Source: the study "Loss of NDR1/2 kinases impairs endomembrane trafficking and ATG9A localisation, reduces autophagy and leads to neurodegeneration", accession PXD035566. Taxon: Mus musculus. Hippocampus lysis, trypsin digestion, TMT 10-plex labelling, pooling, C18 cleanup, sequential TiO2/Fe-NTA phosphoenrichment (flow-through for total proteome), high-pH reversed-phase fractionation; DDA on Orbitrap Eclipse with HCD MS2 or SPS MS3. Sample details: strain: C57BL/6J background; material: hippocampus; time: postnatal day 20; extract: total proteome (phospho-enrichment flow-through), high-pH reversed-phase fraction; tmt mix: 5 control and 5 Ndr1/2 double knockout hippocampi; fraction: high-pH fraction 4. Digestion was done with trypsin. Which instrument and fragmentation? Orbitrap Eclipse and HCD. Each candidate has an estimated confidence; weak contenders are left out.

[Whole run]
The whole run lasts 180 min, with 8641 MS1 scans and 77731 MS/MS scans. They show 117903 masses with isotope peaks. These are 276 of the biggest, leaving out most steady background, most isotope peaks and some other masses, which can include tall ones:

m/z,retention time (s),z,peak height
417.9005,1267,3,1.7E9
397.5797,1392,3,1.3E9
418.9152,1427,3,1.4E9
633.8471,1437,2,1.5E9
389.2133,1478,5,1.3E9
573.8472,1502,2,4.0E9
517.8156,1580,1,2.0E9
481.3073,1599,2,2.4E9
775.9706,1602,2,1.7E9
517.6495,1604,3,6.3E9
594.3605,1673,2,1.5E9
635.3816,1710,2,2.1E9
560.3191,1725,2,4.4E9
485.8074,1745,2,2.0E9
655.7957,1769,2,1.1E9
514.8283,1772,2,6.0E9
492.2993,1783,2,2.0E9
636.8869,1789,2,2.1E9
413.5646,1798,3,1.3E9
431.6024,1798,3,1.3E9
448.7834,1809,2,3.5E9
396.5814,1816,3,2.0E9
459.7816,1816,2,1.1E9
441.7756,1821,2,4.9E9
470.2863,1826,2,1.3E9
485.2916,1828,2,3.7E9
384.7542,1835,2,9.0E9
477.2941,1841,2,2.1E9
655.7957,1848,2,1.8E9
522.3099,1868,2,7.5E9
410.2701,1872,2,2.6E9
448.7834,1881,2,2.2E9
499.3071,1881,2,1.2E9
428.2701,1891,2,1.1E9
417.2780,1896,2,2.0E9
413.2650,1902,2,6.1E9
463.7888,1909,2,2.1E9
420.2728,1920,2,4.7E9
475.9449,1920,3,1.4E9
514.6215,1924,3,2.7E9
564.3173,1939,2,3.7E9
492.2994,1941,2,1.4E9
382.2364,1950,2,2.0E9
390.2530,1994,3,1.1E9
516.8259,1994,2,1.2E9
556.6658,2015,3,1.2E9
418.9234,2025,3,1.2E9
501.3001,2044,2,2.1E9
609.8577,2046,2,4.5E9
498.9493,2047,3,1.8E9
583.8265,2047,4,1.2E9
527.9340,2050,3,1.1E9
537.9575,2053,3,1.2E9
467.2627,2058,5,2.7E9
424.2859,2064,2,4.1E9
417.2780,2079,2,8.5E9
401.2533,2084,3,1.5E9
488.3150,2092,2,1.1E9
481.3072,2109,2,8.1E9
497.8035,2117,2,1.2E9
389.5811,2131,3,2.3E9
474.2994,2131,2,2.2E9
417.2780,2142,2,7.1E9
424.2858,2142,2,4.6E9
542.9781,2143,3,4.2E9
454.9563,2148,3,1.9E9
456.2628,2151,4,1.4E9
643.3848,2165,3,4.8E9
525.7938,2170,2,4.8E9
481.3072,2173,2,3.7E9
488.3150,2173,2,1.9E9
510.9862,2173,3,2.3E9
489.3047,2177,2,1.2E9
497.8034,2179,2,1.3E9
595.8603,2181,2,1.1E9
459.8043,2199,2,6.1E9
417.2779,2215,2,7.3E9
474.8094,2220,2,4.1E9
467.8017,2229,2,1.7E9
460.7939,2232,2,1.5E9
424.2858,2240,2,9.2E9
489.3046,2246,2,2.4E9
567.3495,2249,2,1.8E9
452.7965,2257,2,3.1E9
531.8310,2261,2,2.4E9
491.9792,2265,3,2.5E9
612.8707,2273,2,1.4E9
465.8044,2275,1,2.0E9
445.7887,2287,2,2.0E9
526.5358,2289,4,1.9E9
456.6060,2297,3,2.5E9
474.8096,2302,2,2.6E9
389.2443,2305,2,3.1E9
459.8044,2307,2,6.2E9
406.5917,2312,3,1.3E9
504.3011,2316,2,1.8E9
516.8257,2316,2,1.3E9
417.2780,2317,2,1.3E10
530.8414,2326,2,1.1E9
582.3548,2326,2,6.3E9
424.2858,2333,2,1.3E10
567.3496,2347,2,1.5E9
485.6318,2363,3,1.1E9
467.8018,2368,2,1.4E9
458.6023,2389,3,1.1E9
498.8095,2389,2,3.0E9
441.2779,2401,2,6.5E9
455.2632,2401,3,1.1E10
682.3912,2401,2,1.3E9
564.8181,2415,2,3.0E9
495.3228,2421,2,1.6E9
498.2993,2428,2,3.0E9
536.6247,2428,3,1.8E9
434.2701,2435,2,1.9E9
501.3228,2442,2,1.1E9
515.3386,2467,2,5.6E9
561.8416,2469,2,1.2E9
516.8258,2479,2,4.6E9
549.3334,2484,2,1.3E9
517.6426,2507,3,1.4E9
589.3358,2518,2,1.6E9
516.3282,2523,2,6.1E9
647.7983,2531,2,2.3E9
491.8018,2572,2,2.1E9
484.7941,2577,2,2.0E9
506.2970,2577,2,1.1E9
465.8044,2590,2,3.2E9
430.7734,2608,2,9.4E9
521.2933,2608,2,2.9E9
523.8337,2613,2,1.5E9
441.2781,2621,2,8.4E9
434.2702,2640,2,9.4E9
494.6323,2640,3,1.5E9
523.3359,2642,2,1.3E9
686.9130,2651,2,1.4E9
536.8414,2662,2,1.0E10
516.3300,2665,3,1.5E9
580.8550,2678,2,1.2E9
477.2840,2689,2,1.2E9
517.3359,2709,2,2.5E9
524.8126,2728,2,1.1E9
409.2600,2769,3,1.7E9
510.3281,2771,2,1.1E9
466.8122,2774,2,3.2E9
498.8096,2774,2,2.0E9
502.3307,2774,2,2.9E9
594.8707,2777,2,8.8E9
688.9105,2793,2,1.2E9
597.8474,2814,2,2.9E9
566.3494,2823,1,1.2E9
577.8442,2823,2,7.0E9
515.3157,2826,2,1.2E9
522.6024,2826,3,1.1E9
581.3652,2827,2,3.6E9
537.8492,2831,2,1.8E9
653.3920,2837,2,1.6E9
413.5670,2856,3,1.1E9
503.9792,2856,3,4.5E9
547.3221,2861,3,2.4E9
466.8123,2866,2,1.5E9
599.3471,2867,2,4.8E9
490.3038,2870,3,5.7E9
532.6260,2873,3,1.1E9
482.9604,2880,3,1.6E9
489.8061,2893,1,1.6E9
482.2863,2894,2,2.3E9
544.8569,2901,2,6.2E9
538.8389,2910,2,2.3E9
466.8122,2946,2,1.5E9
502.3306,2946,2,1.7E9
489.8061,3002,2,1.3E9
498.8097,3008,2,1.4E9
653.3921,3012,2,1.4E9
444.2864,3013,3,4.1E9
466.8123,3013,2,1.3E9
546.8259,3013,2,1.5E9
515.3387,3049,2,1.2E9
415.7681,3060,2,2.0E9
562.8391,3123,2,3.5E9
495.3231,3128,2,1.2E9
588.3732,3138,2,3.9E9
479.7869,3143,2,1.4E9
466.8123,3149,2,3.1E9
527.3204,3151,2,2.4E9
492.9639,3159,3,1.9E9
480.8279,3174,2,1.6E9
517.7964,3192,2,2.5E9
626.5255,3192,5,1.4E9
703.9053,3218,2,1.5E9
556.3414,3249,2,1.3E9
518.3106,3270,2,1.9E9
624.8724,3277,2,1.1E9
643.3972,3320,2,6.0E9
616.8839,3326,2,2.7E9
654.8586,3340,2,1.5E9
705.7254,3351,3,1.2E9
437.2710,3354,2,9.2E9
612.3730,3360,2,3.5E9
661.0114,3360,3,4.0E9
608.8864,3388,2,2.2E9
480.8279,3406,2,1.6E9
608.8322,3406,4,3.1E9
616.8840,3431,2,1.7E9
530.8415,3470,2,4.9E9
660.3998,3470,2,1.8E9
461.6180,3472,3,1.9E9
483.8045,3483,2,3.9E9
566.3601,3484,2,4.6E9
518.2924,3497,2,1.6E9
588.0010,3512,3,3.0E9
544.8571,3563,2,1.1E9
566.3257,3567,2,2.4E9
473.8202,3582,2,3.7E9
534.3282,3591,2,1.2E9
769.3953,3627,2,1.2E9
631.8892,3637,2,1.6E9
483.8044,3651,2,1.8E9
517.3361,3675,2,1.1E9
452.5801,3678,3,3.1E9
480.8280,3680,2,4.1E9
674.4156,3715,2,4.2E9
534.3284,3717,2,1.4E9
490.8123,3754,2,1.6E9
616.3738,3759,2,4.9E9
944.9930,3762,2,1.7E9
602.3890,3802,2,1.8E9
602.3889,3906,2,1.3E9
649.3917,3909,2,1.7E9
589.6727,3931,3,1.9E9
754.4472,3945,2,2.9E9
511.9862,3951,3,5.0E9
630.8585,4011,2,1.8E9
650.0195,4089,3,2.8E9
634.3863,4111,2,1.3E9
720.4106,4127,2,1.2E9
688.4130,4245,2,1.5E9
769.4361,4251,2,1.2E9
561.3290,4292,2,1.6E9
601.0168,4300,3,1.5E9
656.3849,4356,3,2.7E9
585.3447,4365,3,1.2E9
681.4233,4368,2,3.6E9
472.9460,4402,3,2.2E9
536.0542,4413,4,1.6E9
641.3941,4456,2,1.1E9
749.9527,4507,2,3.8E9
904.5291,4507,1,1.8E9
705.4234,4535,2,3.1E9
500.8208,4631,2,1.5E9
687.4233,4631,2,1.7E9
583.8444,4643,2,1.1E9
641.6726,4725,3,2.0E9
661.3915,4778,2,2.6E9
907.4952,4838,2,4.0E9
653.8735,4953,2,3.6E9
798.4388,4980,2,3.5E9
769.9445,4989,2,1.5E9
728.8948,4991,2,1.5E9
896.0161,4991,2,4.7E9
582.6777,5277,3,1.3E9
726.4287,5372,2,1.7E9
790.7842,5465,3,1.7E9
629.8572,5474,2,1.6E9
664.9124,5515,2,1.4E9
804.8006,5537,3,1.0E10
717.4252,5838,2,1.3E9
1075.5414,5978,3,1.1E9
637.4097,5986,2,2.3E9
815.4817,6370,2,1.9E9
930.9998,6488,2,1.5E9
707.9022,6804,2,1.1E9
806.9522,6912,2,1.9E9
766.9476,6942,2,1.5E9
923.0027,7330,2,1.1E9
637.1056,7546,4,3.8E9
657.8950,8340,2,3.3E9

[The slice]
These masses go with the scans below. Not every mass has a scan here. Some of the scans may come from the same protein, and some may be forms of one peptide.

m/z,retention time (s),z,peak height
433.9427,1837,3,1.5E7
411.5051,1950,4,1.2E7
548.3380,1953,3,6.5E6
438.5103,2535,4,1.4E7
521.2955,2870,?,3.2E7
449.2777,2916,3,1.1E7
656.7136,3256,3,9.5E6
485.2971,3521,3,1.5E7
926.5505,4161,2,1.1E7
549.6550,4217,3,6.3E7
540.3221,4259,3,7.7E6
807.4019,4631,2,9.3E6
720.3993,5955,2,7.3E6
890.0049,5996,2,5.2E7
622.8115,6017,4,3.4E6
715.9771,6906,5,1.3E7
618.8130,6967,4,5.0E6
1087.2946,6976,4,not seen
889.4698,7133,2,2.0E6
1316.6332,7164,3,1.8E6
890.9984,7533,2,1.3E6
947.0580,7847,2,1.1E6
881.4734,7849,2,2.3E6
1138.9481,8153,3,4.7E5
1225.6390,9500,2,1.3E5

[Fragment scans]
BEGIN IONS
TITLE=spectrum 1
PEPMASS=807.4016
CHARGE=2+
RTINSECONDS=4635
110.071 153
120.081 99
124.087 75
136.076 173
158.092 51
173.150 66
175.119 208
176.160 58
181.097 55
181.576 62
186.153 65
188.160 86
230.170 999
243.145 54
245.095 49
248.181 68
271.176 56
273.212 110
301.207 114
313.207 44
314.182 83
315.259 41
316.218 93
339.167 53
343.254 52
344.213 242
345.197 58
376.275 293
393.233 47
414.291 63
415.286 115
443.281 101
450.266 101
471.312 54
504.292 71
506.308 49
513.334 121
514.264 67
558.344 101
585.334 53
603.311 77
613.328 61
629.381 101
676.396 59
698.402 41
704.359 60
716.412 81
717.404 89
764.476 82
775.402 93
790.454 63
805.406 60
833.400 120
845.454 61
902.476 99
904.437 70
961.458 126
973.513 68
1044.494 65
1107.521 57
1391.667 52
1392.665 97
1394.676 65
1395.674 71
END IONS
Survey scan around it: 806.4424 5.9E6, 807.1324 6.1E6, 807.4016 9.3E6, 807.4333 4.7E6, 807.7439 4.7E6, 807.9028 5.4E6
Marked peaks: [(175.119, "y1+ +R"), (506.308, "y4+ +FAI"), (344.213, "b1+ +(tmt)-N"), (443.281, "b2+ +V"), (603.311, "b3+ +C(cam)"), (704.359, "b4+ +T"), (833.400, "b5+ +E"), (904.437, "b6+ +A"), (961.458, "b7+ +G"), (158.092, "y1-NH3+"), (271.176, "y2-NH3+"), (717.404, "y7-CH4SO+"), (1107.521, "y10-CH4SO+"), (1044.494, "b8-CH4SO+"), (316.218, "a1+"), (415.286, "a2+"), (805.406, "a5+"), (775.402, "prec-CH4SO++"), (120.081, "imm F"), (230.170, "tag ion")]
Top hit: (tmt)-NVC(cam)TEAGM(ox)FAIR
P(correct): 99%
Source protein: 26S proteasome regulatory subunit 10B (Psmc6, P62334)
Apparently also in the isolation window: (tmt)-AIGSASEGAQSSLQEVYHK(tmt), charge 3, m/z 807.43; its peaks: y1+ 376.275, b2+ 414.291, b3+ 471.312, y2+ 513.334, b4+ 558.344, b5+ 629.381, y3+ 676.396, b6+ 716.412, b7+ 845.454, b8+ 902.476, b9+ 973.513

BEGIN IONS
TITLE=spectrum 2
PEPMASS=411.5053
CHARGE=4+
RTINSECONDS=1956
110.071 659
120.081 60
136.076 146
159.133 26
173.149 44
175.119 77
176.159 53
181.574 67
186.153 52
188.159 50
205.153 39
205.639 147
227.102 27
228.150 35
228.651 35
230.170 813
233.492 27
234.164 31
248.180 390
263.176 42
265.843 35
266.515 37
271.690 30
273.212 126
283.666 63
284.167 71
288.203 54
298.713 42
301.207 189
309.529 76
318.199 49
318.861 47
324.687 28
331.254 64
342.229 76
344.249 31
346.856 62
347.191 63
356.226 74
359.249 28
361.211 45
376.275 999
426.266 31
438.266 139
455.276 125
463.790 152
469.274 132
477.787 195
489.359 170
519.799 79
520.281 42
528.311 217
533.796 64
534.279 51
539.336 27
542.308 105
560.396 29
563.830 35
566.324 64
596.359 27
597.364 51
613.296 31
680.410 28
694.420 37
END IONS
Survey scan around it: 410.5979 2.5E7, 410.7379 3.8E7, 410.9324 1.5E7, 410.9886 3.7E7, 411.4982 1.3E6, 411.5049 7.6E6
Marked peaks: [(376.275, "y1+ +K(tmt)"), (489.359, "y2+ +I"), (560.396, "y3+ +A"), (271.690, "b2++ +(tmt)-RR"), (477.787, "b6++"), (318.861, "b6+++"), (542.308, "b7++ +E"), (359.249, "y1-NH3+"), (263.176, "b2-NH3++"), (356.226, "b4-NH3++"), (469.274, "b6-NH3++"), (533.796, "b7-NH3++"), (230.170, "tag ion")]
Top hit: (tmt)-RRVSPEEAIK(tmt)
P(correct): 98%
Source protein: Eukaryotic translation initiation factor 2 subunit 1 (Eif2s1, Q6ZWX6)

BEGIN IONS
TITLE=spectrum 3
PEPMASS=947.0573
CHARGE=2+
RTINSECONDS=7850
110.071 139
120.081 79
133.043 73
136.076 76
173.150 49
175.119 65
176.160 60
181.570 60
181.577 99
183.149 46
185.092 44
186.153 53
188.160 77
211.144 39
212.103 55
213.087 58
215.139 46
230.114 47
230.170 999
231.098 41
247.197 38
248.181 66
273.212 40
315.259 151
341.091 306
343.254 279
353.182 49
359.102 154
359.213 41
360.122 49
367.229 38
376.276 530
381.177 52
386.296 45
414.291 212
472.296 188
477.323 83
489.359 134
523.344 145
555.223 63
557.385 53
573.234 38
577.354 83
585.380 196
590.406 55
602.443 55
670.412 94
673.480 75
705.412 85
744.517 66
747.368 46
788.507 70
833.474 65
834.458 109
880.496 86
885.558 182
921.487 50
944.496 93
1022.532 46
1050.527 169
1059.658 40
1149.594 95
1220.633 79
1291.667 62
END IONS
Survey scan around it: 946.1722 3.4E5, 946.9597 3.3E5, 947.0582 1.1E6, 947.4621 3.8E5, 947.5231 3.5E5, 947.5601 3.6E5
Marked peaks: [(376.276, "y1+ +K(tmt)"), (489.359, "y2+ +L"), (602.443, "y3+ +L"), (673.480, "y4+ +A"), (744.517, "y5+ +A"), (1059.658, "y8+ +SEV"), (343.254, "b1+ +(tmt)-L"), (414.291, "b2+ +A"), (577.354, "b3+ +Y"), (705.412, "b4+ +Q"), (834.458, "b5+ +E"), (921.487, "b6+ +S"), (1050.527, "b7+ +E"), (1149.594, "b8+ +V"), (1220.633, "b9+ +A"), (1291.667, "b10+ +A"), (315.259, "a1+"), (386.296, "a2+"), (1022.532, "a7+"), (136.076, "imm Y"), (230.170, "tag ion")]
Top hit: (tmt)-LAYQESEVAALLK(tmt)
P(correct): 99%
Source protein: Zinc finger SWIM domain-containing protein 8 (Zswim8, Q3UHH1)

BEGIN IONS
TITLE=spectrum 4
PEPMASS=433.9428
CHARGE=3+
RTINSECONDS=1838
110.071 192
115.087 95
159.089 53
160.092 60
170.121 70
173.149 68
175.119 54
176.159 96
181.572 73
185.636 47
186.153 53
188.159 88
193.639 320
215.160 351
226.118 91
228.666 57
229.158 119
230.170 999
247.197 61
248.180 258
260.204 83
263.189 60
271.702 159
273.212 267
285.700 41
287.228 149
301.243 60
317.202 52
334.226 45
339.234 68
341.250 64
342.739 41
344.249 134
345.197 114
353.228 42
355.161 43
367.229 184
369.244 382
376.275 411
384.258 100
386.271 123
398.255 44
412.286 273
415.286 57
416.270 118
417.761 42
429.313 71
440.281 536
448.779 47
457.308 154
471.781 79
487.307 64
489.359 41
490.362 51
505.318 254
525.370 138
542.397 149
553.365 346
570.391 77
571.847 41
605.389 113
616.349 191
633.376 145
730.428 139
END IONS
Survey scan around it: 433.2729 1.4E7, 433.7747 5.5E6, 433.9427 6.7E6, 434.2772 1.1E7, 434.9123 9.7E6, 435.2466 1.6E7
Marked peaks: [(376.275, "y1+ +K(tmt)"), (505.318, "y2+ +E"), (633.376, "y3+ +Q"), (730.428, "y4+ +P"), (386.271, "b1+ +(tmt)-R"), (193.639, "b1++"), (457.308, "b2+ +A"), (229.158, "b2++"), (570.391, "b3+ +I"), (285.700, "b3++"), (334.226, "b4++ +P"), (398.255, "b5++ +Q"), (487.307, "y2-H2O+"), (616.349, "y3-NH3+"), (440.281, "b2-NH3+"), (553.365, "b3-NH3+"), (429.313, "a2+"), (542.397, "a3+"), (355.161, "internal PQE"), (230.170, "tag ion")]
Top hit: (tmt)-RAIPQEK(tmt)
P(correct): 80%

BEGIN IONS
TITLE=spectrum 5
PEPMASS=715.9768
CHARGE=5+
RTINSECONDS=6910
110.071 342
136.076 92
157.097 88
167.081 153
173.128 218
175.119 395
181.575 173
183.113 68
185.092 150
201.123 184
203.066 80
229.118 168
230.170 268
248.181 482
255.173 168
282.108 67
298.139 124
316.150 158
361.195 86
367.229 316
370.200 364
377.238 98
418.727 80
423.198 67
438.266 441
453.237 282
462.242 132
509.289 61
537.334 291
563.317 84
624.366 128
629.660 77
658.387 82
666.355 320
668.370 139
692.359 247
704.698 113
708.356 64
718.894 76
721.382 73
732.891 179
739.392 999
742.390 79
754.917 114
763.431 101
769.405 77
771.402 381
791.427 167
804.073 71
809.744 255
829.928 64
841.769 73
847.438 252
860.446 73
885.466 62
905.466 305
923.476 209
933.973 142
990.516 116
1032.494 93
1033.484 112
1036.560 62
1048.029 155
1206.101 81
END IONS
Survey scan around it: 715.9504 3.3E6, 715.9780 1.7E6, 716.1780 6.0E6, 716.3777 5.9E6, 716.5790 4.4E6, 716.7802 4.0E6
Marked peaks: [(175.119, "y1+ +R"), (763.431, "y12++"), (509.289, "y12+++"), (885.466, "y14++ +ED"), (666.355, "y16+++ +LN"), (704.698, "y17+++ +D"), (742.390, "y18+++ +L"), (771.402, "y19+++ +S"), (809.744, "y20+++ +D"), (847.438, "y21+++ +L"), (367.229, "b1+ +(tmt)-H"), (438.266, "b2+ +A"), (537.334, "b3+ +V"), (624.366, "b4+ +S"), (739.392, "b5+ +D"), (370.200, "b5++"), (418.727, "b6++ +P"), (923.476, "b7+ +S"), (462.242, "b7++"), (1036.560, "b8+ +I"), (732.891, "b12++"), (769.405, "y6-NH3+"), (754.917, "y12-NH3++"), (933.973, "y15-NH3++"), (990.516, "y16-NH3++"), (1048.029, "y17-NH3++"), (721.382, "b5-H2O+"), (361.195, "b5-H2O++"), (905.466, "b7-H2O+"), (453.237, "b7-H2O++"), (157.097, "internal PS-CO"), (167.081, "internal PS-H2O"), (173.128, "internal SI-CO"), (183.113, "internal SI-H2O"), (185.092, "internal PS"), (201.123, "internal SI"), (203.066, "internal SD"), (229.118, "internal LD"), (298.139, "internal LDS-H2O"), (316.150, "internal LDS"), (110.071, "imm H"), (230.170, "tag ion")]
Top hit: (tmt)-HAVSDPSILDSLDLNEDEREVLINNINRR
P(correct): 99%
Source protein: Eukaryotic translation initiation factor 2 subunit 1 (Eif2s1, Q6ZWX6)

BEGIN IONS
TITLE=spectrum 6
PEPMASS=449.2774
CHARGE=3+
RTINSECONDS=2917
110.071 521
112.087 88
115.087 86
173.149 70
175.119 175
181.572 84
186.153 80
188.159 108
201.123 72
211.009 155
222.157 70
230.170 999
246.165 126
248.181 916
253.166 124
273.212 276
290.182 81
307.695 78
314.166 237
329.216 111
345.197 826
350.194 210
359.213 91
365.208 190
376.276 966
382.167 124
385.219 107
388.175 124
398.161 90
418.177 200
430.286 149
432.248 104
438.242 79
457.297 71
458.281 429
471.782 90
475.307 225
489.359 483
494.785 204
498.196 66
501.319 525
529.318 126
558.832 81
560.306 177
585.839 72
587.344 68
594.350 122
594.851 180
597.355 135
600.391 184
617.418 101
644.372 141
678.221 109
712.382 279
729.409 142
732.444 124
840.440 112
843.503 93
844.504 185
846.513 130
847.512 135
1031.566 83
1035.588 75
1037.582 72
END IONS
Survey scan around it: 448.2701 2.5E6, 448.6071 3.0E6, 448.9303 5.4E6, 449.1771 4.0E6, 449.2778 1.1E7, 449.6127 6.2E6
Marked peaks: [(376.276, "y1+ +K(tmt)"), (489.359, "y2+ +L"), (617.418, "y3+ +Q"), (732.444, "y4+ +D"), (501.319, "y6++ +LR"), (345.197, "b1+ +(tmt)-D"), (458.281, "b2+ +L"), (307.695, "b3++ +R"), (729.409, "b4+ +D"), (365.208, "b4++"), (600.391, "y3-NH3+"), (597.355, "b3-NH3+"), (712.382, "b4-NH3+"), (840.440, "b5-NH3+"), (430.286, "a2+"), (385.219, "internal LRD"), (112.087, "imm R-NH3"), (230.170, "tag ion")]
Top hit: (tmt)-DLRDQLK(tmt)
P(correct): 95%
Source protein: G/T mismatch-specific thymine DNA glycosylase (Tdg, P56581)

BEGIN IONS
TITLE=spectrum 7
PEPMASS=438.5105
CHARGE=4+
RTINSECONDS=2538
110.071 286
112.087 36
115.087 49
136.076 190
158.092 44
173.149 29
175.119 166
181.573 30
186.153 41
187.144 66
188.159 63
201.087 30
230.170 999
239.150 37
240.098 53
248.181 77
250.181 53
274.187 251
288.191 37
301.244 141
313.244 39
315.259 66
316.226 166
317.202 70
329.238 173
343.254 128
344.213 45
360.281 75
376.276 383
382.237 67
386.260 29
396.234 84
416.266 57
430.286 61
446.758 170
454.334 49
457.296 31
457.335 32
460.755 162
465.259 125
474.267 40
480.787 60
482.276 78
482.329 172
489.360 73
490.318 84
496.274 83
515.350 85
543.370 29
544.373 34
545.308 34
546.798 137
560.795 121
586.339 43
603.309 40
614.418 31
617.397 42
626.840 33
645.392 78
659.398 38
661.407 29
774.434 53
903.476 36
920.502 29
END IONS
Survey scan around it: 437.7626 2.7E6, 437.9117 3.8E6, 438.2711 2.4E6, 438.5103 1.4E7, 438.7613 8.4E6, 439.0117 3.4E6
Marked peaks: [(376.276, "y1+ +K(tmt)"), (316.226, "y3++ +VR"), (416.266, "y5++ +AE"), (480.787, "y6++ +E"), (545.308, "y7++ +E"), (626.840, "y8++ +Y"), (343.254, "b1+ +(tmt)-L"), (250.181, "b2++ +R"), (396.234, "b4++ +YE"), (920.502, "b5+ +E"), (460.755, "b5++"), (496.274, "b6++ +A"), (560.795, "b7++ +E"), (515.350, "y2-NH3+"), (614.418, "y3-NH3+"), (482.329, "b2-NH3+"), (645.392, "b3-NH3+"), (774.434, "b4-NH3+"), (903.476, "b5-NH3+"), (315.259, "a1+"), (112.087, "imm R-NH3"), (136.076, "imm Y"), (230.170, "tag ion")]
Top hit: (tmt)-LRYEEAEVRK(tmt)
P(correct): 99%
Source protein: Ubiquitin carboxyl-terminal hydrolase 8 (Usp8, Q80U87)

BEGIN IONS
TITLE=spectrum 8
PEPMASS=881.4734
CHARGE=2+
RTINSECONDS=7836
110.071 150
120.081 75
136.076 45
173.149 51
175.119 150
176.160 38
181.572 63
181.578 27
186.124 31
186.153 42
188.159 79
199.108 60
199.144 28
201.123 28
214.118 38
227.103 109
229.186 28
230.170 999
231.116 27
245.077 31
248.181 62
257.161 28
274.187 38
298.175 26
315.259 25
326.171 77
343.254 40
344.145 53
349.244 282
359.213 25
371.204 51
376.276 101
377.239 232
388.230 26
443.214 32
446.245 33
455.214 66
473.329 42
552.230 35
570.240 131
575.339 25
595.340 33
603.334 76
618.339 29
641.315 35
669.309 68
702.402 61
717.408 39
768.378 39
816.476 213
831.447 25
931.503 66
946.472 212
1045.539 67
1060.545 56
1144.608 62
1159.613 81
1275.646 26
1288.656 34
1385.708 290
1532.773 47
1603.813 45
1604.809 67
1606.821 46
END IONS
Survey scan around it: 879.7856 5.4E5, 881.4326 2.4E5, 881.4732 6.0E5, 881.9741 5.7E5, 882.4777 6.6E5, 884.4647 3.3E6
Marked peaks: [(175.119, "y1+ +R"), (274.187, "y2+ +V"), (388.230, "y3+ +N"), (618.339, "y5+ +MV"), (717.408, "y6+ +V"), (816.476, "y7+ +V"), (931.503, "y8+ +D"), (1060.545, "y9+ +E"), (1159.613, "y10+ +V"), (1288.656, "y11+ +E"), (1385.708, "y12+ +P"), (377.239, "b1+ +(tmt)-F"), (603.334, "b3+ +PE"), (702.402, "b4+ +V"), (831.447, "b5+ +E"), (946.472, "b6+ +D"), (1045.539, "b7+ +V"), (1144.608, "b8+ +V"), (1275.646, "b9+ +M"), (257.161, "y2-NH3+"), (371.204, "y3-NH3+"), (349.244, "a1+"), (575.339, "a3+"), (186.124, "internal VN-CO"), (199.108, "internal PE-CO"), (199.144, "internal VV"), (214.118, "internal VN"), (227.103, "internal PE"), (231.116, "internal VM"), (245.077, "internal ED"), (326.171, "internal PEV"), (344.145, "internal VED"), (443.214, "internal VEDV"), (455.214, "internal PEVE"), (570.240, "internal PEVED"), (669.309, "internal PEVEDV"), (120.081, "imm F"), (230.170, "tag ion")]
Top hit: (tmt)-FPEVEDVVMVNVR
P(correct): 99%
Source protein: Eukaryotic translation initiation factor 2 subunit 1 (Eif2s1, Q6ZWX6)

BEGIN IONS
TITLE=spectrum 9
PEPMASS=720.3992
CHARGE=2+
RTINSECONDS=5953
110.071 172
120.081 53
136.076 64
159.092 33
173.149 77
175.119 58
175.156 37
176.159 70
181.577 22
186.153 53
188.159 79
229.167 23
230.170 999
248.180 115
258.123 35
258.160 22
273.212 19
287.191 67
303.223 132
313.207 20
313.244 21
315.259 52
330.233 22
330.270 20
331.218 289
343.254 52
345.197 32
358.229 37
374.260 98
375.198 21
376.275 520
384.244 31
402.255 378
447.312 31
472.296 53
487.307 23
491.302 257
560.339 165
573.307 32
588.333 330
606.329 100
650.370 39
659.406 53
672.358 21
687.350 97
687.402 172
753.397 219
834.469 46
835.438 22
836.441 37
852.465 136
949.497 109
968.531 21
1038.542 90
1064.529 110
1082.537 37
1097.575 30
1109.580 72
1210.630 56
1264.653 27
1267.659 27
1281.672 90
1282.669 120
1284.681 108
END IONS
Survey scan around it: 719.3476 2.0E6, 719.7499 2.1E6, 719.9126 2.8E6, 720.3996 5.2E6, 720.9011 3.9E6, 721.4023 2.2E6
Marked peaks: [(376.275, "y1+ +K(tmt)"), (491.302, "y2+ +D"), (606.329, "y3+ +D"), (753.397, "y4+ +F"), (852.465, "y5+ +V"), (1038.542, "y6+ +W"), (1109.580, "y7+ +A"), (331.218, "b1+ +(tmt)-T"), (402.255, "b2+ +A"), (588.333, "b3+ +W"), (687.402, "b4+ +V"), (834.469, "b5+ +F"), (949.497, "b6+ +D"), (1064.529, "b7+ +D"), (835.438, "y5-NH3+"), (384.244, "b2-H2O+"), (303.223, "a1+"), (374.260, "a2+"), (560.339, "a3+"), (659.406, "a4+"), (258.123, "internal AW"), (120.081, "imm F"), (159.092, "imm W"), (230.170, "tag ion")]
Top hit: (tmt)-TAWVFDDK(tmt)
P(correct): 99%
Source protein: Eukaryotic translation initiation factor 2 subunit 1 (Eif2s1, Q6ZWX6)

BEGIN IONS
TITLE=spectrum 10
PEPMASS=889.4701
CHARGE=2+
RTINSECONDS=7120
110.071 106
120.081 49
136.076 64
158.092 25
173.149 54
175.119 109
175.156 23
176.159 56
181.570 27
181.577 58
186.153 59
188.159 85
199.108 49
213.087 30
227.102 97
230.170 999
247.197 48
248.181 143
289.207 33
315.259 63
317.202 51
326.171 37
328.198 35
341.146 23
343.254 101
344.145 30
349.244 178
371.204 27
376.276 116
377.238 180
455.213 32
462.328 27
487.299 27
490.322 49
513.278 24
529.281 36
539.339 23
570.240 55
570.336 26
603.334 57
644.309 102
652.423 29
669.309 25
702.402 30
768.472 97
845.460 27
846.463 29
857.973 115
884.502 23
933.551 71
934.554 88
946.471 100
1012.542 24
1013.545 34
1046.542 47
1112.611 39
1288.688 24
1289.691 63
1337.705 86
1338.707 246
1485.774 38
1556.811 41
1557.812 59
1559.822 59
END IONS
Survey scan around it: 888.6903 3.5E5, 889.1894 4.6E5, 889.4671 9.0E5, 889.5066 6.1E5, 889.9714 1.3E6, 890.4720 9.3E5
Against scan 8, the neutral mass is about 15.99 Da heavier. The peaks in common include that scan's b1+, b3+, b4+, b6+ and y1+.
Marked peaks: [(175.119, "y1+ +R"), (487.299, "y4+ +VNV"), (377.238, "b1+ +(tmt)-F"), (603.334, "b3+ +PE"), (702.402, "b4+ +V"), (946.471, "b6+ +ED"), (158.092, "y1-NH3+"), (371.204, "y3-NH3+"), (570.336, "y5-CH4SO+"), (768.472, "y7-CH4SO+"), (1012.542, "y9-CH4SO+"), (1337.705, "y12-CH4SO+"), (349.244, "a1+"), (120.081, "imm F"), (230.170, "tag ion")]
Top hit: (tmt)-FPEVEDVVM(ox)VNVR
P(correct): 99%
Source protein: Eukaryotic translation initiation factor 2 subunit 1 (Eif2s1, Q6ZWX6)

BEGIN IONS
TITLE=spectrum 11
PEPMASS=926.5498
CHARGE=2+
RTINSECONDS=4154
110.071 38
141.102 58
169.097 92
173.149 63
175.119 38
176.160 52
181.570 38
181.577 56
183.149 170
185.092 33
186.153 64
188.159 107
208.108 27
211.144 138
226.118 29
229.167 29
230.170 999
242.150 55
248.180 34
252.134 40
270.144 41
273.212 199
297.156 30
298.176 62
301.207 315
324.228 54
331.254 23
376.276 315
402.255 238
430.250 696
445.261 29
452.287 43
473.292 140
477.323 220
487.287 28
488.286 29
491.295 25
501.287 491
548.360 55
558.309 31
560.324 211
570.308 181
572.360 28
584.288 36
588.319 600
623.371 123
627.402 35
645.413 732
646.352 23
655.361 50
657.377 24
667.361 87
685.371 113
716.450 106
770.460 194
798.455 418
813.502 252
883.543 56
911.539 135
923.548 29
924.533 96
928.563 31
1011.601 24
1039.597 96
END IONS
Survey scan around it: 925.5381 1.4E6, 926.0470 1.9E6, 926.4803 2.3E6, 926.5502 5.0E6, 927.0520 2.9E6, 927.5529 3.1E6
Marked peaks: [(376.276, "y1+ +K(tmt)"), (477.323, "y2+ +T"), (548.360, "y3+ +A"), (645.413, "y4+ +P"), (716.450, "y5+ +A"), (813.502, "y6+ +P"), (301.207, "b1+ +(tmt)-A"), (430.250, "b2+ +E"), (501.287, "b3+ +A"), (588.319, "b4+ +S"), (685.371, "b5+ +P"), (798.455, "b6+ +I"), (911.539, "b7+ +I"), (1039.597, "b8+ +Q"), (627.402, "y4-H2O+"), (923.548, "y7-H2O+"), (924.533, "y7-NH3+"), (570.308, "b4-H2O+"), (667.361, "b5-H2O+"), (273.212, "a1+"), (402.255, "a2+"), (473.292, "a3+"), (560.324, "a4+"), (657.377, "a5+"), (770.460, "a6+"), (883.543, "a7+"), (1011.601, "a8+"), (141.102, "internal PA-CO"), (169.097, "internal PA"), (183.149, "internal PI-CO"), (185.092, "internal SP"), (211.144, "internal PI"), (226.118, "internal QP"), (242.150, "internal IQ"), (252.134, "internal PAT-H2O"), (270.144, "internal PAT"), (297.156, "internal QPA"), (298.176, "internal SPI"), (324.228, "internal PII"), (452.287, "internal PIIQ"), (230.170, "tag ion")]
Top hit: (tmt)-AEASPIIQPAPATK(tmt)
P(correct): 99%
Source protein: Ubiquitin carboxyl-terminal hydrolase 8 (Usp8, Q80U87)

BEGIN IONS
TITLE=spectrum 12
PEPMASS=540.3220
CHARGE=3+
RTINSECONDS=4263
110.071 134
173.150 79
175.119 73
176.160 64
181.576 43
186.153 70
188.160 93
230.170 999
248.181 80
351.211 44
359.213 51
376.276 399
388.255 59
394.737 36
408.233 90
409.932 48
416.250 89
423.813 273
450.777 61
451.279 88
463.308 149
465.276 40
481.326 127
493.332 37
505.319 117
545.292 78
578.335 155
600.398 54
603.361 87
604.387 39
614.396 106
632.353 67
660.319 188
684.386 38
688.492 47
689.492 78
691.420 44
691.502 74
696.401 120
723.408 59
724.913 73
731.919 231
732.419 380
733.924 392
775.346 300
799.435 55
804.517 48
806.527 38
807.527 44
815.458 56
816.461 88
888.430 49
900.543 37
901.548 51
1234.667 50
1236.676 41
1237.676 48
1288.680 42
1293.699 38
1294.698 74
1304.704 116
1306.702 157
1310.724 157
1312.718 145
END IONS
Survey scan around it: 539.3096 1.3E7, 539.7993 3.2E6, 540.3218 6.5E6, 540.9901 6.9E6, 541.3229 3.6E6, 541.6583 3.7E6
Marked peaks: [(376.276, "y1+ +K(tmt)"), (463.308, "y2+ +S"), (578.335, "y3+ +D"), (691.420, "y4+ +L"), (351.211, "b4++"), (815.458, "b5+ +N"), (408.233, "b5++"), (900.543, "y6-H2O+"), (684.386, "b4-NH3+"), (230.170, "tag ion")]
Top hit: (tmt)-RSVENLLDSK(tmt)
P(correct): 99%
Source protein: Ubiquitin carboxyl-terminal hydrolase 8 (Usp8, Q80U87)

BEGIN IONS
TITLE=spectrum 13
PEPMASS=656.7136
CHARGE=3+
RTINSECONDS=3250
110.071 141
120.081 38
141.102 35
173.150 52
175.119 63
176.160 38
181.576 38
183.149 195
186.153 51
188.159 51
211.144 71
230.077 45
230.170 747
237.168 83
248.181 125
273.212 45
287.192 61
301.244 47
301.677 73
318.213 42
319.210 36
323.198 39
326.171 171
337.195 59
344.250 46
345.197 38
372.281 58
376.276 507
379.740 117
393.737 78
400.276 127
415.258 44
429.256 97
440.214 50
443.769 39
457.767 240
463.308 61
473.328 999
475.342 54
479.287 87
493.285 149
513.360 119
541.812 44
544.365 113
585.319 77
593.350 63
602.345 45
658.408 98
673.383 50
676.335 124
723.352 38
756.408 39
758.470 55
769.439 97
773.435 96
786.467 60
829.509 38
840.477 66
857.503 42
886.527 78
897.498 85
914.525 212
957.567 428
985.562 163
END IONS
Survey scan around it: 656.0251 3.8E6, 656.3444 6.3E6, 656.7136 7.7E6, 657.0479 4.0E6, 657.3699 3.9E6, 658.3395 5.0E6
Marked peaks: [(376.276, "y1+ +K(tmt)"), (473.328, "y2+ +P"), (237.168, "y2++"), (544.365, "y3+ +A"), (658.408, "y4+ +N"), (773.435, "y5+ +D"), (886.527, "y6+ +L"), (602.345, "b3+ +(tmt)-RSE"), (301.677, "b3++"), (673.383, "b4+ +A"), (337.195, "b4++"), (786.467, "b5+ +L"), (393.737, "b5++"), (857.503, "b6+ +A"), (429.256, "b6++"), (914.525, "b7+ +G"), (457.767, "b7++"), (985.562, "b8+ +A"), (493.285, "b8++"), (541.812, "b9++ +P"), (756.408, "y5-NH3+"), (585.319, "b3-NH3+"), (769.439, "b5-NH3+"), (840.477, "b6-NH3+"), (897.498, "b7-NH3+"), (758.470, "a5+"), (829.509, "a6+"), (957.567, "a8+"), (183.149, "internal PL-CO"), (211.144, "internal PL"), (230.077, "internal DN"), (326.171, "internal PLD"), (440.214, "internal PLDN"), (230.170, "tag ion")]
Top hit: (tmt)-RSEALAGAPLDNAPK(tmt)
P(correct): 99%
Source protein: Large ribosomal subunit protein bL12m (Mrpl12, Q9DB15)

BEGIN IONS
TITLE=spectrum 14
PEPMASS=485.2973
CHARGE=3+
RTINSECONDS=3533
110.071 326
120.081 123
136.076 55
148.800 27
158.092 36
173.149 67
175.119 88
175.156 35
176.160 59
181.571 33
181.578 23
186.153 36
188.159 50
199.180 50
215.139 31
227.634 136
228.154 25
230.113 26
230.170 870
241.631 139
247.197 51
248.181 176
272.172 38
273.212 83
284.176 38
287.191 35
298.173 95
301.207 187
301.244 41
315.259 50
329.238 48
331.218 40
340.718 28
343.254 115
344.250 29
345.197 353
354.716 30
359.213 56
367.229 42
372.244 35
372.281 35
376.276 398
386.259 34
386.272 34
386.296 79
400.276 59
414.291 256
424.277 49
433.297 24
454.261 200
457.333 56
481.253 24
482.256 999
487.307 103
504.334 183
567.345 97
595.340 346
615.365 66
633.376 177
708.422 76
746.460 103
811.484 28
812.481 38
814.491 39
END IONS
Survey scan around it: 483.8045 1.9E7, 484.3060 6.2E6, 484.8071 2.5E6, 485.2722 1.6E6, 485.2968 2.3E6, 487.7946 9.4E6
Marked peaks: [(376.276, "y1+ +K(tmt)"), (504.334, "y2+ +Q"), (633.376, "y3+ +E"), (746.460, "y4+ +L"), (345.197, "b1+ +(tmt)-D"), (482.256, "b2+ +H"), (241.631, "b2++"), (595.340, "b3+ +L"), (298.173, "b3++"), (708.422, "b4+ +L"), (354.716, "b4++"), (487.307, "y2-NH3+"), (615.365, "y3-H2O+"), (454.261, "a2+"), (567.345, "a3+"), (110.071, "imm H"), (230.170, "tag ion")]
Top hit: (tmt)-DHLLLEQK(tmt)
P(correct): 99%
Source protein: Hamartin (Tsc1, Q9EP53)

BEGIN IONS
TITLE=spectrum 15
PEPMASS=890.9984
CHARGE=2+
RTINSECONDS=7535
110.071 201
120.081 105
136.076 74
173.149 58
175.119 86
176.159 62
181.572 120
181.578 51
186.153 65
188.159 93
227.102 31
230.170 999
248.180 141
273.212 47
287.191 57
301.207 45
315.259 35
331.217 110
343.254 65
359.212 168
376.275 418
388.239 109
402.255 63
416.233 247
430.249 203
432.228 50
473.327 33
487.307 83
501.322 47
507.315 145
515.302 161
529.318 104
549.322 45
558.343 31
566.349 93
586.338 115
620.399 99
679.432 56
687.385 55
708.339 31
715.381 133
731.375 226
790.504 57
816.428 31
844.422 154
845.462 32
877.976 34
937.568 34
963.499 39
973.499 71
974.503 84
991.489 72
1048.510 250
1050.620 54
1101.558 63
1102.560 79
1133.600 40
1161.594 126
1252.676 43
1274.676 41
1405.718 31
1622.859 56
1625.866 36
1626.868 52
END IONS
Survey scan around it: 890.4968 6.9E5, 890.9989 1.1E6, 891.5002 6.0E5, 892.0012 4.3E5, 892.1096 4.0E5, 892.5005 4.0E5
Marked peaks: [(376.275, "y1+ +K(tmt)"), (507.315, "y2+ +M"), (620.399, "y3+ +I"), (790.504, "y5+ +GI"), (937.568, "y6+ +F"), (287.191, "b1+ +(tmt)-G"), (416.233, "b2+ +E"), (515.302, "b3+ +V"), (586.338, "b4+ +A"), (715.381, "b5+ +E"), (844.422, "b6+ +E"), (991.489, "b7+ +F"), (1048.510, "b8+ +G"), (1161.594, "b9+ +I"), (1274.676, "b10+ +I"), (1405.718, "b11+ +M"), (388.239, "a2+"), (487.307, "a3+"), (558.343, "a4+"), (687.385, "a5+"), (816.428, "a6+"), (963.499, "a7+"), (1133.600, "a9+"), (120.081, "imm F"), (230.170, "tag ion")]
Top hit: (tmt)-GEVAEEFGIIMK(tmt)
P(correct): 99%
Source protein: Ubiquitin carboxyl-terminal hydrolase 8 (Usp8, Q80U87)

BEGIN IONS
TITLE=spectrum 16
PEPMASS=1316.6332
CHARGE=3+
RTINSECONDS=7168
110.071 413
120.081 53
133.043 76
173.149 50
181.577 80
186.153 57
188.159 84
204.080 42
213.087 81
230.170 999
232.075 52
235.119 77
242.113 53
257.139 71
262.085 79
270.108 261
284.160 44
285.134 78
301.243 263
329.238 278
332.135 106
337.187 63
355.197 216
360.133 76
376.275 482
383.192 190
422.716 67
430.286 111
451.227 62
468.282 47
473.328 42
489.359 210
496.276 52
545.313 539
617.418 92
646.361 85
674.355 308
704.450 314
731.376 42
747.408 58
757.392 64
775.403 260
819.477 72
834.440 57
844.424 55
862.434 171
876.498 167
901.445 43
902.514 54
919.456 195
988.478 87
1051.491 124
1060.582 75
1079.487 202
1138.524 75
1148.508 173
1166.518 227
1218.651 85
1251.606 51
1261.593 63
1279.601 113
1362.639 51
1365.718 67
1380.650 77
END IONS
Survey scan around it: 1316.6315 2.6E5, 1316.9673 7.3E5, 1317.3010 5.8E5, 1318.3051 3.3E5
Marked peaks: [(376.275, "y1+ +K(tmt)"), (489.359, "y2+ +I"), (617.418, "y3+ +Q"), (704.450, "y4+ +S"), (819.477, "y5+ +D"), (329.238, "b1+ +(tmt)-V"), (430.286, "b2+ +T"), (545.313, "b3+ +D"), (674.355, "b4+ +E"), (775.403, "b5+ +T"), (862.434, "b6+ +S"), (919.456, "b7+ +G"), (1079.487, "b8+ +C(cam)"), (1166.518, "b9+ +S"), (1279.601, "b10+ +L"), (1380.650, "b11+ +T"), (902.514, "y6-CH4SO+"), (1060.582, "y8-CH4SO+"), (1218.651, "y10-CH4SO+"), (1365.718, "y11-CH4SO+"), (757.392, "b5-H2O+"), (844.424, "b6-H2O+"), (901.445, "b7-H2O+"), (1148.508, "b9-H2O+"), (1261.593, "b10-H2O+"), (1362.639, "b11-H2O+"), (301.243, "a1+"), (646.361, "a4+"), (747.408, "a5+"), (834.440, "a6+"), (1051.491, "a8+"), (1138.524, "a9+"), (1251.606, "a10+"), (204.080, "internal C(cam)A-CO"), (213.087, "internal PD"), (232.075, "internal C(cam)A"), (235.119, "internal HP"), (257.139, "internal FH-CO"), (262.085, "internal TC(cam)"), (270.108, "internal PDG"), (285.134, "internal FH"), (360.133, "internal C(cam)AQ"), (383.192, "internal PDGL"), (496.276, "internal PDGLI"), (110.071, "imm H"), (120.081, "imm F"), (133.043, "imm C(cam)"), (230.170, "tag ion")]
Top hit: (tmt)-VTDETSGC(cam)SLTC(cam)AQFHPDGLIFGTGTM(ox)DSQIK(tmt)
P(correct): 99%
Source protein: Pre-mRNA-processing factor 19 (Prpf19, Q99KP6)

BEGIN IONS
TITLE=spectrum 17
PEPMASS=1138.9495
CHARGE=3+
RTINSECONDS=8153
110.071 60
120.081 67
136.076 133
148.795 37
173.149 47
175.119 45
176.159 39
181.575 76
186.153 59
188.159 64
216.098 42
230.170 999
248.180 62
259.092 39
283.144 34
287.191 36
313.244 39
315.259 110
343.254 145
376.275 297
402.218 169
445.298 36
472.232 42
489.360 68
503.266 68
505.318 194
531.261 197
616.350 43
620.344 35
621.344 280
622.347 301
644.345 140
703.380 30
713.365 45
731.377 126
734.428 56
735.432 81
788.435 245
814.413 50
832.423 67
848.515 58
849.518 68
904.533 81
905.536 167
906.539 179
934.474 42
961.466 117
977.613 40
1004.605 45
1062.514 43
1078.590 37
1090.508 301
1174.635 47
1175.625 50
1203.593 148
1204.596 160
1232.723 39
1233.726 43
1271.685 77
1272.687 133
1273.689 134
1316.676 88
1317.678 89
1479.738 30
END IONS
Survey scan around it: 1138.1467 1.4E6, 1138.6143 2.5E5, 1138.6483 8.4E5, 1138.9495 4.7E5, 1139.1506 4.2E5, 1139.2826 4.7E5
Marked peaks: none made
Top hit: unassigned

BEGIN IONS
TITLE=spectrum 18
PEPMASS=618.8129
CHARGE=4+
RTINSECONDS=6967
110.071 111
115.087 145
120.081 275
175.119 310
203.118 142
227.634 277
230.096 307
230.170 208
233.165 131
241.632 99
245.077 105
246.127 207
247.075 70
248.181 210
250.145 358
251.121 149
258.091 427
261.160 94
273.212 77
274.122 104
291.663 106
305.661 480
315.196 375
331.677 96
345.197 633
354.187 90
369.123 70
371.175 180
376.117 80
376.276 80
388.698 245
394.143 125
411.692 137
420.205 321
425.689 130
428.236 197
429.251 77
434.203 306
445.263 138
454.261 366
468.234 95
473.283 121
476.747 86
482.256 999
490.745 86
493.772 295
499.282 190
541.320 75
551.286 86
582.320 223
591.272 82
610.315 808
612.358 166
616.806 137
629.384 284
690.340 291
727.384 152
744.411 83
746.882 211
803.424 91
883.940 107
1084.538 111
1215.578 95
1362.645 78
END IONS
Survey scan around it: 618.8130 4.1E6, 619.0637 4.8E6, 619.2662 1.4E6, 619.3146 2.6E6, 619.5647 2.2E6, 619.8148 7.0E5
Marked peaks: [(175.119, "y1+ +R"), (445.263, "y4+ +GGR"), (629.384, "y6+ +AI"), (315.196, "y6++"), (744.411, "y7+ +D"), (429.251, "y8++ +I"), (493.772, "y9++ +E"), (551.286, "y10++ +D"), (616.806, "y11++ +M"), (690.340, "y12++ +F"), (746.882, "y13++ +I"), (803.424, "y14++ +I"), (345.197, "b1+ +(tmt)-D"), (482.256, "b2+ +H"), (241.632, "b2++"), (610.315, "b3+ +Q"), (305.661, "b3++"), (354.187, "b4++ +P"), (434.203, "b5++ +C(cam)"), (490.745, "b6++ +I"), (428.236, "y4-NH3+"), (541.320, "y5-NH3+"), (612.358, "y6-NH3+"), (727.384, "y7-NH3+"), (1084.538, "y10-NH3+"), (1215.578, "y11-NH3+"), (1362.645, "y12-NH3+"), (425.689, "b5-NH3++"), (454.261, "a2+"), (582.320, "a3+"), (230.096, "internal PC(cam)-CO"), (233.165, "internal IF-CO"), (245.077, "internal DE"), (246.127, "internal C(cam)I-CO"), (247.075, "internal MD"), (258.091, "internal PC(cam)"), (261.160, "internal IF"), (274.122, "internal C(cam)I"), (371.175, "internal PC(cam)I"), (376.117, "internal MDE"), (394.143, "internal FMD"), (110.071, "imm H"), (120.081, "imm F"), (230.170, "tag ion")]
Top hit: (tmt)-DHQPC(cam)IIFMDEIDAIGGRR
P(correct): 99%
Source protein: 26S proteasome regulatory subunit 10B (Psmc6, P62334)

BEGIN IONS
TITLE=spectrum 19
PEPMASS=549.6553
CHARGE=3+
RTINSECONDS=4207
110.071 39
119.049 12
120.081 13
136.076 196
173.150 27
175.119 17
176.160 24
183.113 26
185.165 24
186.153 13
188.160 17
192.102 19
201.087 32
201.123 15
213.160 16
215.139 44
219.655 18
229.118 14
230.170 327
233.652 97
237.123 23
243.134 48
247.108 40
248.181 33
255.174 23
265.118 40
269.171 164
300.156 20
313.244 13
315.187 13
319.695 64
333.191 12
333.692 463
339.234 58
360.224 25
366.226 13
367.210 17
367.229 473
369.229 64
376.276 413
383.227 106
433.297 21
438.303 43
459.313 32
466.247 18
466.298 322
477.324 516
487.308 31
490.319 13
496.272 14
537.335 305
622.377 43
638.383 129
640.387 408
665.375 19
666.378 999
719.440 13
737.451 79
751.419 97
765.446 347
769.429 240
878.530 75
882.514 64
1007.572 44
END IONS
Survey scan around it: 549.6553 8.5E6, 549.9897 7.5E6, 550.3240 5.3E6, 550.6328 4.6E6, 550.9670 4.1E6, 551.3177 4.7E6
Marked peaks: [(376.276, "y1+ +K(tmt)"), (477.324, "y2+ +T"), (640.387, "y3+ +Y"), (769.429, "y4+ +E"), (882.514, "y5+ +L"), (367.229, "b1+ +(tmt)-H"), (466.298, "b2+ +V"), (233.652, "b2++"), (537.335, "b3+ +A"), (269.171, "b3++"), (666.378, "b4+ +E"), (333.692, "b4++"), (765.446, "b5+ +V"), (383.227, "b5++"), (878.530, "b6+ +L"), (1007.572, "b7+ +E"), (459.313, "y2-H2O+"), (622.377, "y3-H2O+"), (751.419, "y4-H2O+"), (339.234, "a1+"), (438.303, "a2+"), (638.383, "a4+"), (737.451, "a5+"), (185.165, "internal VL-CO"), (201.087, "internal AE"), (201.123, "internal EV-CO"), (213.160, "internal VL"), (215.139, "internal LE-CO"), (229.118, "internal EV"), (237.123, "internal YT-CO"), (243.134, "internal LE"), (247.108, "internal YT-H2O"), (265.118, "internal YT"), (300.156, "internal VAE"), (110.071, "imm H"), (136.076, "imm Y"), (230.170, "tag ion")]
Top hit: (tmt)-HVAEVLEYTK(tmt)
P(correct): 99%
Source protein: Eukaryotic translation initiation factor 2 subunit 1 (Eif2s1, Q6ZWX6)

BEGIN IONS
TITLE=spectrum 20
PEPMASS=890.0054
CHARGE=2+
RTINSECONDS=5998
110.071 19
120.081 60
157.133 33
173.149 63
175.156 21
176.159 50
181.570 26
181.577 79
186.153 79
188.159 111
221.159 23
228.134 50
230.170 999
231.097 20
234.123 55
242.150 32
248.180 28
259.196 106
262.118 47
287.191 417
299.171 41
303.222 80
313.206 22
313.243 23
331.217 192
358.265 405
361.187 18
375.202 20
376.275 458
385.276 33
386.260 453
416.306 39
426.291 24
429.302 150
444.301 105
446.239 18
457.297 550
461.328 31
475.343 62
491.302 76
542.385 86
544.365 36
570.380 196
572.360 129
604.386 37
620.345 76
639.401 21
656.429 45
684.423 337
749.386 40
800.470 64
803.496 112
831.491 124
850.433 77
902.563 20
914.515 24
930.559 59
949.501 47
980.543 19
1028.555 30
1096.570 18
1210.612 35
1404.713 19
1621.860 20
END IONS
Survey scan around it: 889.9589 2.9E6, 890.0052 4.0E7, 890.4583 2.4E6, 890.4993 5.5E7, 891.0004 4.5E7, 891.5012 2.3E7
Marked peaks: [(376.275, "y1+ +K(tmt)"), (475.343, "y2+ +V"), (604.386, "y3+ +E"), (331.217, "b1+ +(tmt)-T"), (444.301, "b2+ +L"), (572.360, "b3+ +Q"), (800.470, "b5+ +LD"), (914.515, "b6+ +N"), (1028.555, "b7+ +N"), (358.265, "y1-H2O+"), (426.291, "b2-H2O+"), (303.222, "a1+"), (416.306, "a2+"), (544.365, "a3+"), (120.081, "imm F"), (230.170, "tag ion")]
Top hit: (tmt)-TLQLDNNFEVK(tmt)
P(correct): 99%
Source protein: Pre-mRNA-processing factor 19 (Prpf19, Q99KP6)
Apparently also in the isolation window: (tmt)-GVAINFVTEEDK(tmt), charge 2, m/z 890.50; its peaks: b2+ 386.260, b3+ 457.297, y2+ 491.302, b4+ 570.380, y3+ 620.345, b5+ 684.423, y4+ 749.386, b6+ 831.491, y5+ 850.433, b7+ 930.559, y6+ 949.501, y7+ 1096.570, y8+ 1210.612, b11+ 1404.713

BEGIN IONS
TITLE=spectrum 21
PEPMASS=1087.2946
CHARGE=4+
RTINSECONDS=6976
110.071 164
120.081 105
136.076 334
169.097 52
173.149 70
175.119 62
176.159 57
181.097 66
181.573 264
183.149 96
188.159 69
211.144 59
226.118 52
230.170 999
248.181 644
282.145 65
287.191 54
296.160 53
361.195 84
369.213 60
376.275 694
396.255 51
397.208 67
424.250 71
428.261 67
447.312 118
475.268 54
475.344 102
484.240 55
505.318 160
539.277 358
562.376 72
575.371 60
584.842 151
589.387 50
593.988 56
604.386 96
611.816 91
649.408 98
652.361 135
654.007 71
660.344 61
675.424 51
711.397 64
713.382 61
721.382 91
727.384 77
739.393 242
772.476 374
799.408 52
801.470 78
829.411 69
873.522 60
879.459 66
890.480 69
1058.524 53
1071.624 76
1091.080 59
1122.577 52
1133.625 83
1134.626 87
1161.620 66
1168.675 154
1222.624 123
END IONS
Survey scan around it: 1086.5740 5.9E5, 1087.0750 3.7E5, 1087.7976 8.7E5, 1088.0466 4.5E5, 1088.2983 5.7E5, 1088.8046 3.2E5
Marked peaks: [(376.275, "y1+ +K(tmt)"), (475.344, "y2+ +V"), (562.376, "y3+ +S"), (649.408, "y4+ +S"), (879.459, "y6+ +DD"), (1122.577, "y9+ +TAA"), (1161.620, "b8+"), (713.382, "b4-NH3+"), (1133.625, "a8+"), (369.213, "internal GPIT"), (110.071, "imm H"), (120.081, "imm F"), (136.076, "imm Y"), (230.170, "tag ion"), (1134.626, "a8+ M+1")]
Top hit: (tmt)-ERTNVANFPGHSGPITSIAFSEN(deam)GYYLATAADDSSVK(tmt)
P(correct): 35%
Competing matches: (tmt)-ERTN(deam)VANFPGHSGPITSIAFSENGYYLATAADDSSVK(tmt) (confidence 10%); (tmt)-ERTNVAN(deam)FPGHSGPITSIAFSENGYYLATAADDSSVK(tmt) (confidence 5%)
These differ only in where the modification sits.
Source protein: Pre-mRNA-processing factor 19 (Prpf19, Q99KP6), if the peptide is right

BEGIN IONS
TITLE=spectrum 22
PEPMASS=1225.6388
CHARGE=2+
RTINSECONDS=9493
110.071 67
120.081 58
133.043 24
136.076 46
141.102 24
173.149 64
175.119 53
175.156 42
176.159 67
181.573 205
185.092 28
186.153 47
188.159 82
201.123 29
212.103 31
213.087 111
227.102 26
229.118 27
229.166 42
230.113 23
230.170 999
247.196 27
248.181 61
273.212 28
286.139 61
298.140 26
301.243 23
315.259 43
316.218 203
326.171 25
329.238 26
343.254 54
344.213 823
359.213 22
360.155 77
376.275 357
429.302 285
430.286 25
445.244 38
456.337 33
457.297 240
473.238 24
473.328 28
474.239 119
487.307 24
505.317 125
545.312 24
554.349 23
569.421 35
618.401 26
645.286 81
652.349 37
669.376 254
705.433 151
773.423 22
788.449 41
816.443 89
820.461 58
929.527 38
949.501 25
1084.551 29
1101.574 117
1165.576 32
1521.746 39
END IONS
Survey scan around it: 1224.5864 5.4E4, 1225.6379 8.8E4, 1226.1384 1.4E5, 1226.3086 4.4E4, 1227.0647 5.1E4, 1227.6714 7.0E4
Marked peaks: [(376.275, "y1+ +K(tmt)"), (505.317, "y2+ +E"), (618.401, "y3+ +I"), (705.433, "y4+ +S"), (820.461, "y5+ +D"), (949.501, "y6+ +E"), (1165.576, "y8+ +SE"), (1521.746, "y12+"), (344.213, "b1+ +(tmt)-N"), (457.297, "b2+ +L"), (554.349, "b3+ +P"), (669.376, "b4+ +D"), (816.443, "b5+ +F"), (929.527, "b6+ +L"), (1101.574, "b8+ +GD"), (487.307, "y2-H2O+"), (652.349, "b4-NH3+"), (1084.551, "b8-NH3+"), (316.218, "a1+"), (429.302, "a2+"), (788.449, "a5+"), (185.092, "internal PD-CO"), (201.123, "internal SI"), (213.087, "internal PD"), (229.118, "internal DL"), (286.139, "internal LGD"), (326.171, "internal LPD"), (360.155, "internal PDF"), (473.238, "internal LPDF"), (645.286, "internal PDFLGD"), (120.081, "imm F"), (230.170, "tag ion")]
Top hit: (tmt)-NLPDFLGDLASEEDSIEK(tmt)
P(correct): 99%
Source protein: Hamartin (Tsc1, Q9EP53)

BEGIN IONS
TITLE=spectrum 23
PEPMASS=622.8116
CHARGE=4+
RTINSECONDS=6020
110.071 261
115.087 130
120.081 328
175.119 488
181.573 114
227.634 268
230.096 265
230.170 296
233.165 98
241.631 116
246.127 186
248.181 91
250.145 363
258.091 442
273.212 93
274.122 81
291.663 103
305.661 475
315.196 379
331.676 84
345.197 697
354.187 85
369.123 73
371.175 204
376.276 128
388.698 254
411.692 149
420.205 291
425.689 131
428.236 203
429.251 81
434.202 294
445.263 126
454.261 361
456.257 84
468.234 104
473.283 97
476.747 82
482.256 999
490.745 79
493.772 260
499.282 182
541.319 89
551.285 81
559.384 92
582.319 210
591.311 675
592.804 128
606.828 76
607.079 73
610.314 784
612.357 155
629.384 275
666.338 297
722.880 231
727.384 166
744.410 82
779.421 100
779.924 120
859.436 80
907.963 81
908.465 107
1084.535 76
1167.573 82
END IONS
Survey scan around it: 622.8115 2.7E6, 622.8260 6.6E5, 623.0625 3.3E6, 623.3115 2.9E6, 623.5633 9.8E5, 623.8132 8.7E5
Relative to scan 18, the neutral mass is about 15.99 Da heavier. The peaks in common include that scan's y1+, y4+, y6+, y6++, y7+, y8++, y9++ and y10++.
Marked peaks: [(175.119, "y1+ +R"), (445.263, "y4+ +GGR"), (629.384, "y6+ +AI"), (315.196, "y6++"), (744.410, "y7+ +D"), (429.251, "y8++ +I"), (493.772, "y9++ +E"), (551.285, "y10++ +D"), (345.197, "b1+ +(tmt)-D"), (482.256, "b2+ +H"), (241.631, "b2++"), (610.314, "b3+ +Q"), (305.661, "b3++"), (354.187, "b4++ +P"), (434.202, "b5++ +C(cam)"), (490.745, "b6++ +I"), (428.236, "y4-NH3+"), (541.319, "y5-NH3+"), (612.357, "y6-NH3+"), (727.384, "y7-NH3+"), (1084.535, "y10-NH3+"), (425.689, "b5-NH3++"), (454.261, "a2+"), (582.319, "a3+"), (230.096, "internal PC(cam)-CO"), (246.127, "internal C(cam)I-CO"), (258.091, "internal PC(cam)"), (274.122, "internal C(cam)I"), (371.175, "internal PC(cam)I"), (110.071, "imm H"), (120.081, "imm F"), (230.170, "tag ion")]
Top hit: (tmt)-DHQPC(cam)IIFM(ox)DEIDAIGGRR
P(correct): 99%
Source protein: 26S proteasome regulatory subunit 10B (Psmc6, P62334)

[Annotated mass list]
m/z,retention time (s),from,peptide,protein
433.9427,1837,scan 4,(tmt)-RAIPQEK(tmt) (uncertain),-
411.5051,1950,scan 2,(tmt)-RRVSPEEAIK(tmt),Eif2s1
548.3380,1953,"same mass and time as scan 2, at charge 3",(tmt)-RRVSPEEAIK(tmt),Eif2s1
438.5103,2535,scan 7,(tmt)-LRYEEAEVRK(tmt),Usp8
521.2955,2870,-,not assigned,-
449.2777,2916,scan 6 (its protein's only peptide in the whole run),(tmt)-DLRDQLK(tmt),Tdg (rests on one peptide)
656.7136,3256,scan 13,(tmt)-RSEALAGAPLDNAPK(tmt),Mrpl12
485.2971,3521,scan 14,(tmt)-DHLLLEQK(tmt),Tsc1
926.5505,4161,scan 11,(tmt)-AEASPIIQPAPATK(tmt),Usp8
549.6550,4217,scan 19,(tmt)-HVAEVLEYTK(tmt),Eif2s1
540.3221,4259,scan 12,(tmt)-RSVENLLDSK(tmt),Usp8
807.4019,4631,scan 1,(tmt)-NVC(cam)TEAGM(ox)FAIR,Psmc6
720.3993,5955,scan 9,(tmt)-TAWVFDDK(tmt),Eif2s1
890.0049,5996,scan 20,(tmt)-TLQLDNNFEVK(tmt),Prpf19
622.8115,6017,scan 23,(tmt)-DHQPC(cam)IIFM(ox)DEIDAIGGRR,Psmc6
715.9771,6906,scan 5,(tmt)-HAVSDPSILDSLDLNEDEREVLINNINRR,Eif2s1
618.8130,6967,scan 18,(tmt)-DHQPC(cam)IIFMDEIDAIGGRR,Psmc6
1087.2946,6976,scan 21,(tmt)-ERTNVANFPGHSGPITSIAFSEN(deam)GYYLATAADDSSVK(tmt) (only a guess),"Prpf19, if the peptide is right"
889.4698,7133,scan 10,(tmt)-FPEVEDVVM(ox)VNVR,Eif2s1
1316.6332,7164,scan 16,(tmt)-VTDETSGC(cam)SLTC(cam)AQFHPDGLIFGTGTM(ox)DSQIK(tmt),Prpf19
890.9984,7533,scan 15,(tmt)-GEVAEEFGIIMK(tmt),Usp8
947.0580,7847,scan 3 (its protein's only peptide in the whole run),(tmt)-LAYQESEVAALLK(tmt),Zswim8 (rests on one peptide)
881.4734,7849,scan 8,(tmt)-FPEVEDVVMVNVR,Eif2s1
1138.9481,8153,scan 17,not assigned,-
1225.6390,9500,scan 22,(tmt)-NLPDFLGDLASEEDSIEK(tmt),Tsc1

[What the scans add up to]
- Scans 1, 18 and 23: 2 peptides of 26S proteasome regulatory subunit 10B (Psmc6, P62334). These scans cover residues 224-242 and 345-356 of its 389 residues.
- Scans 2, 5, 8, 9, 10 and 19: 5 peptides of Eukaryotic translation initiation factor 2 subunit 1 (Eif2s1, Q6ZWX6). These scans cover residues 13-25, 88-97, 114-123, 134-141 and 155-183 of its 315 residues.
- Scans 7, 11, 12 and 15: 4 peptides of Ubiquitin carboxyl-terminal hydrolase 8 (Usp8, Q80U87). These scans cover residues 111-120, 152-161, 389-402 and 786-797 of its 1080 residues.
- Scans 14 and 22: 2 peptides of Hamartin (Tsc1, Q9EP53). These scans cover residues 455-472 and 917-924 of its 1161 residues.
- Scans 16 and 20: 2 peptides of Pre-mRNA-processing factor 19 (Prpf19, Q99KP6). These scans cover residues 344-375 and 429-439 of its 504 residues. Scan 21 may belong here too.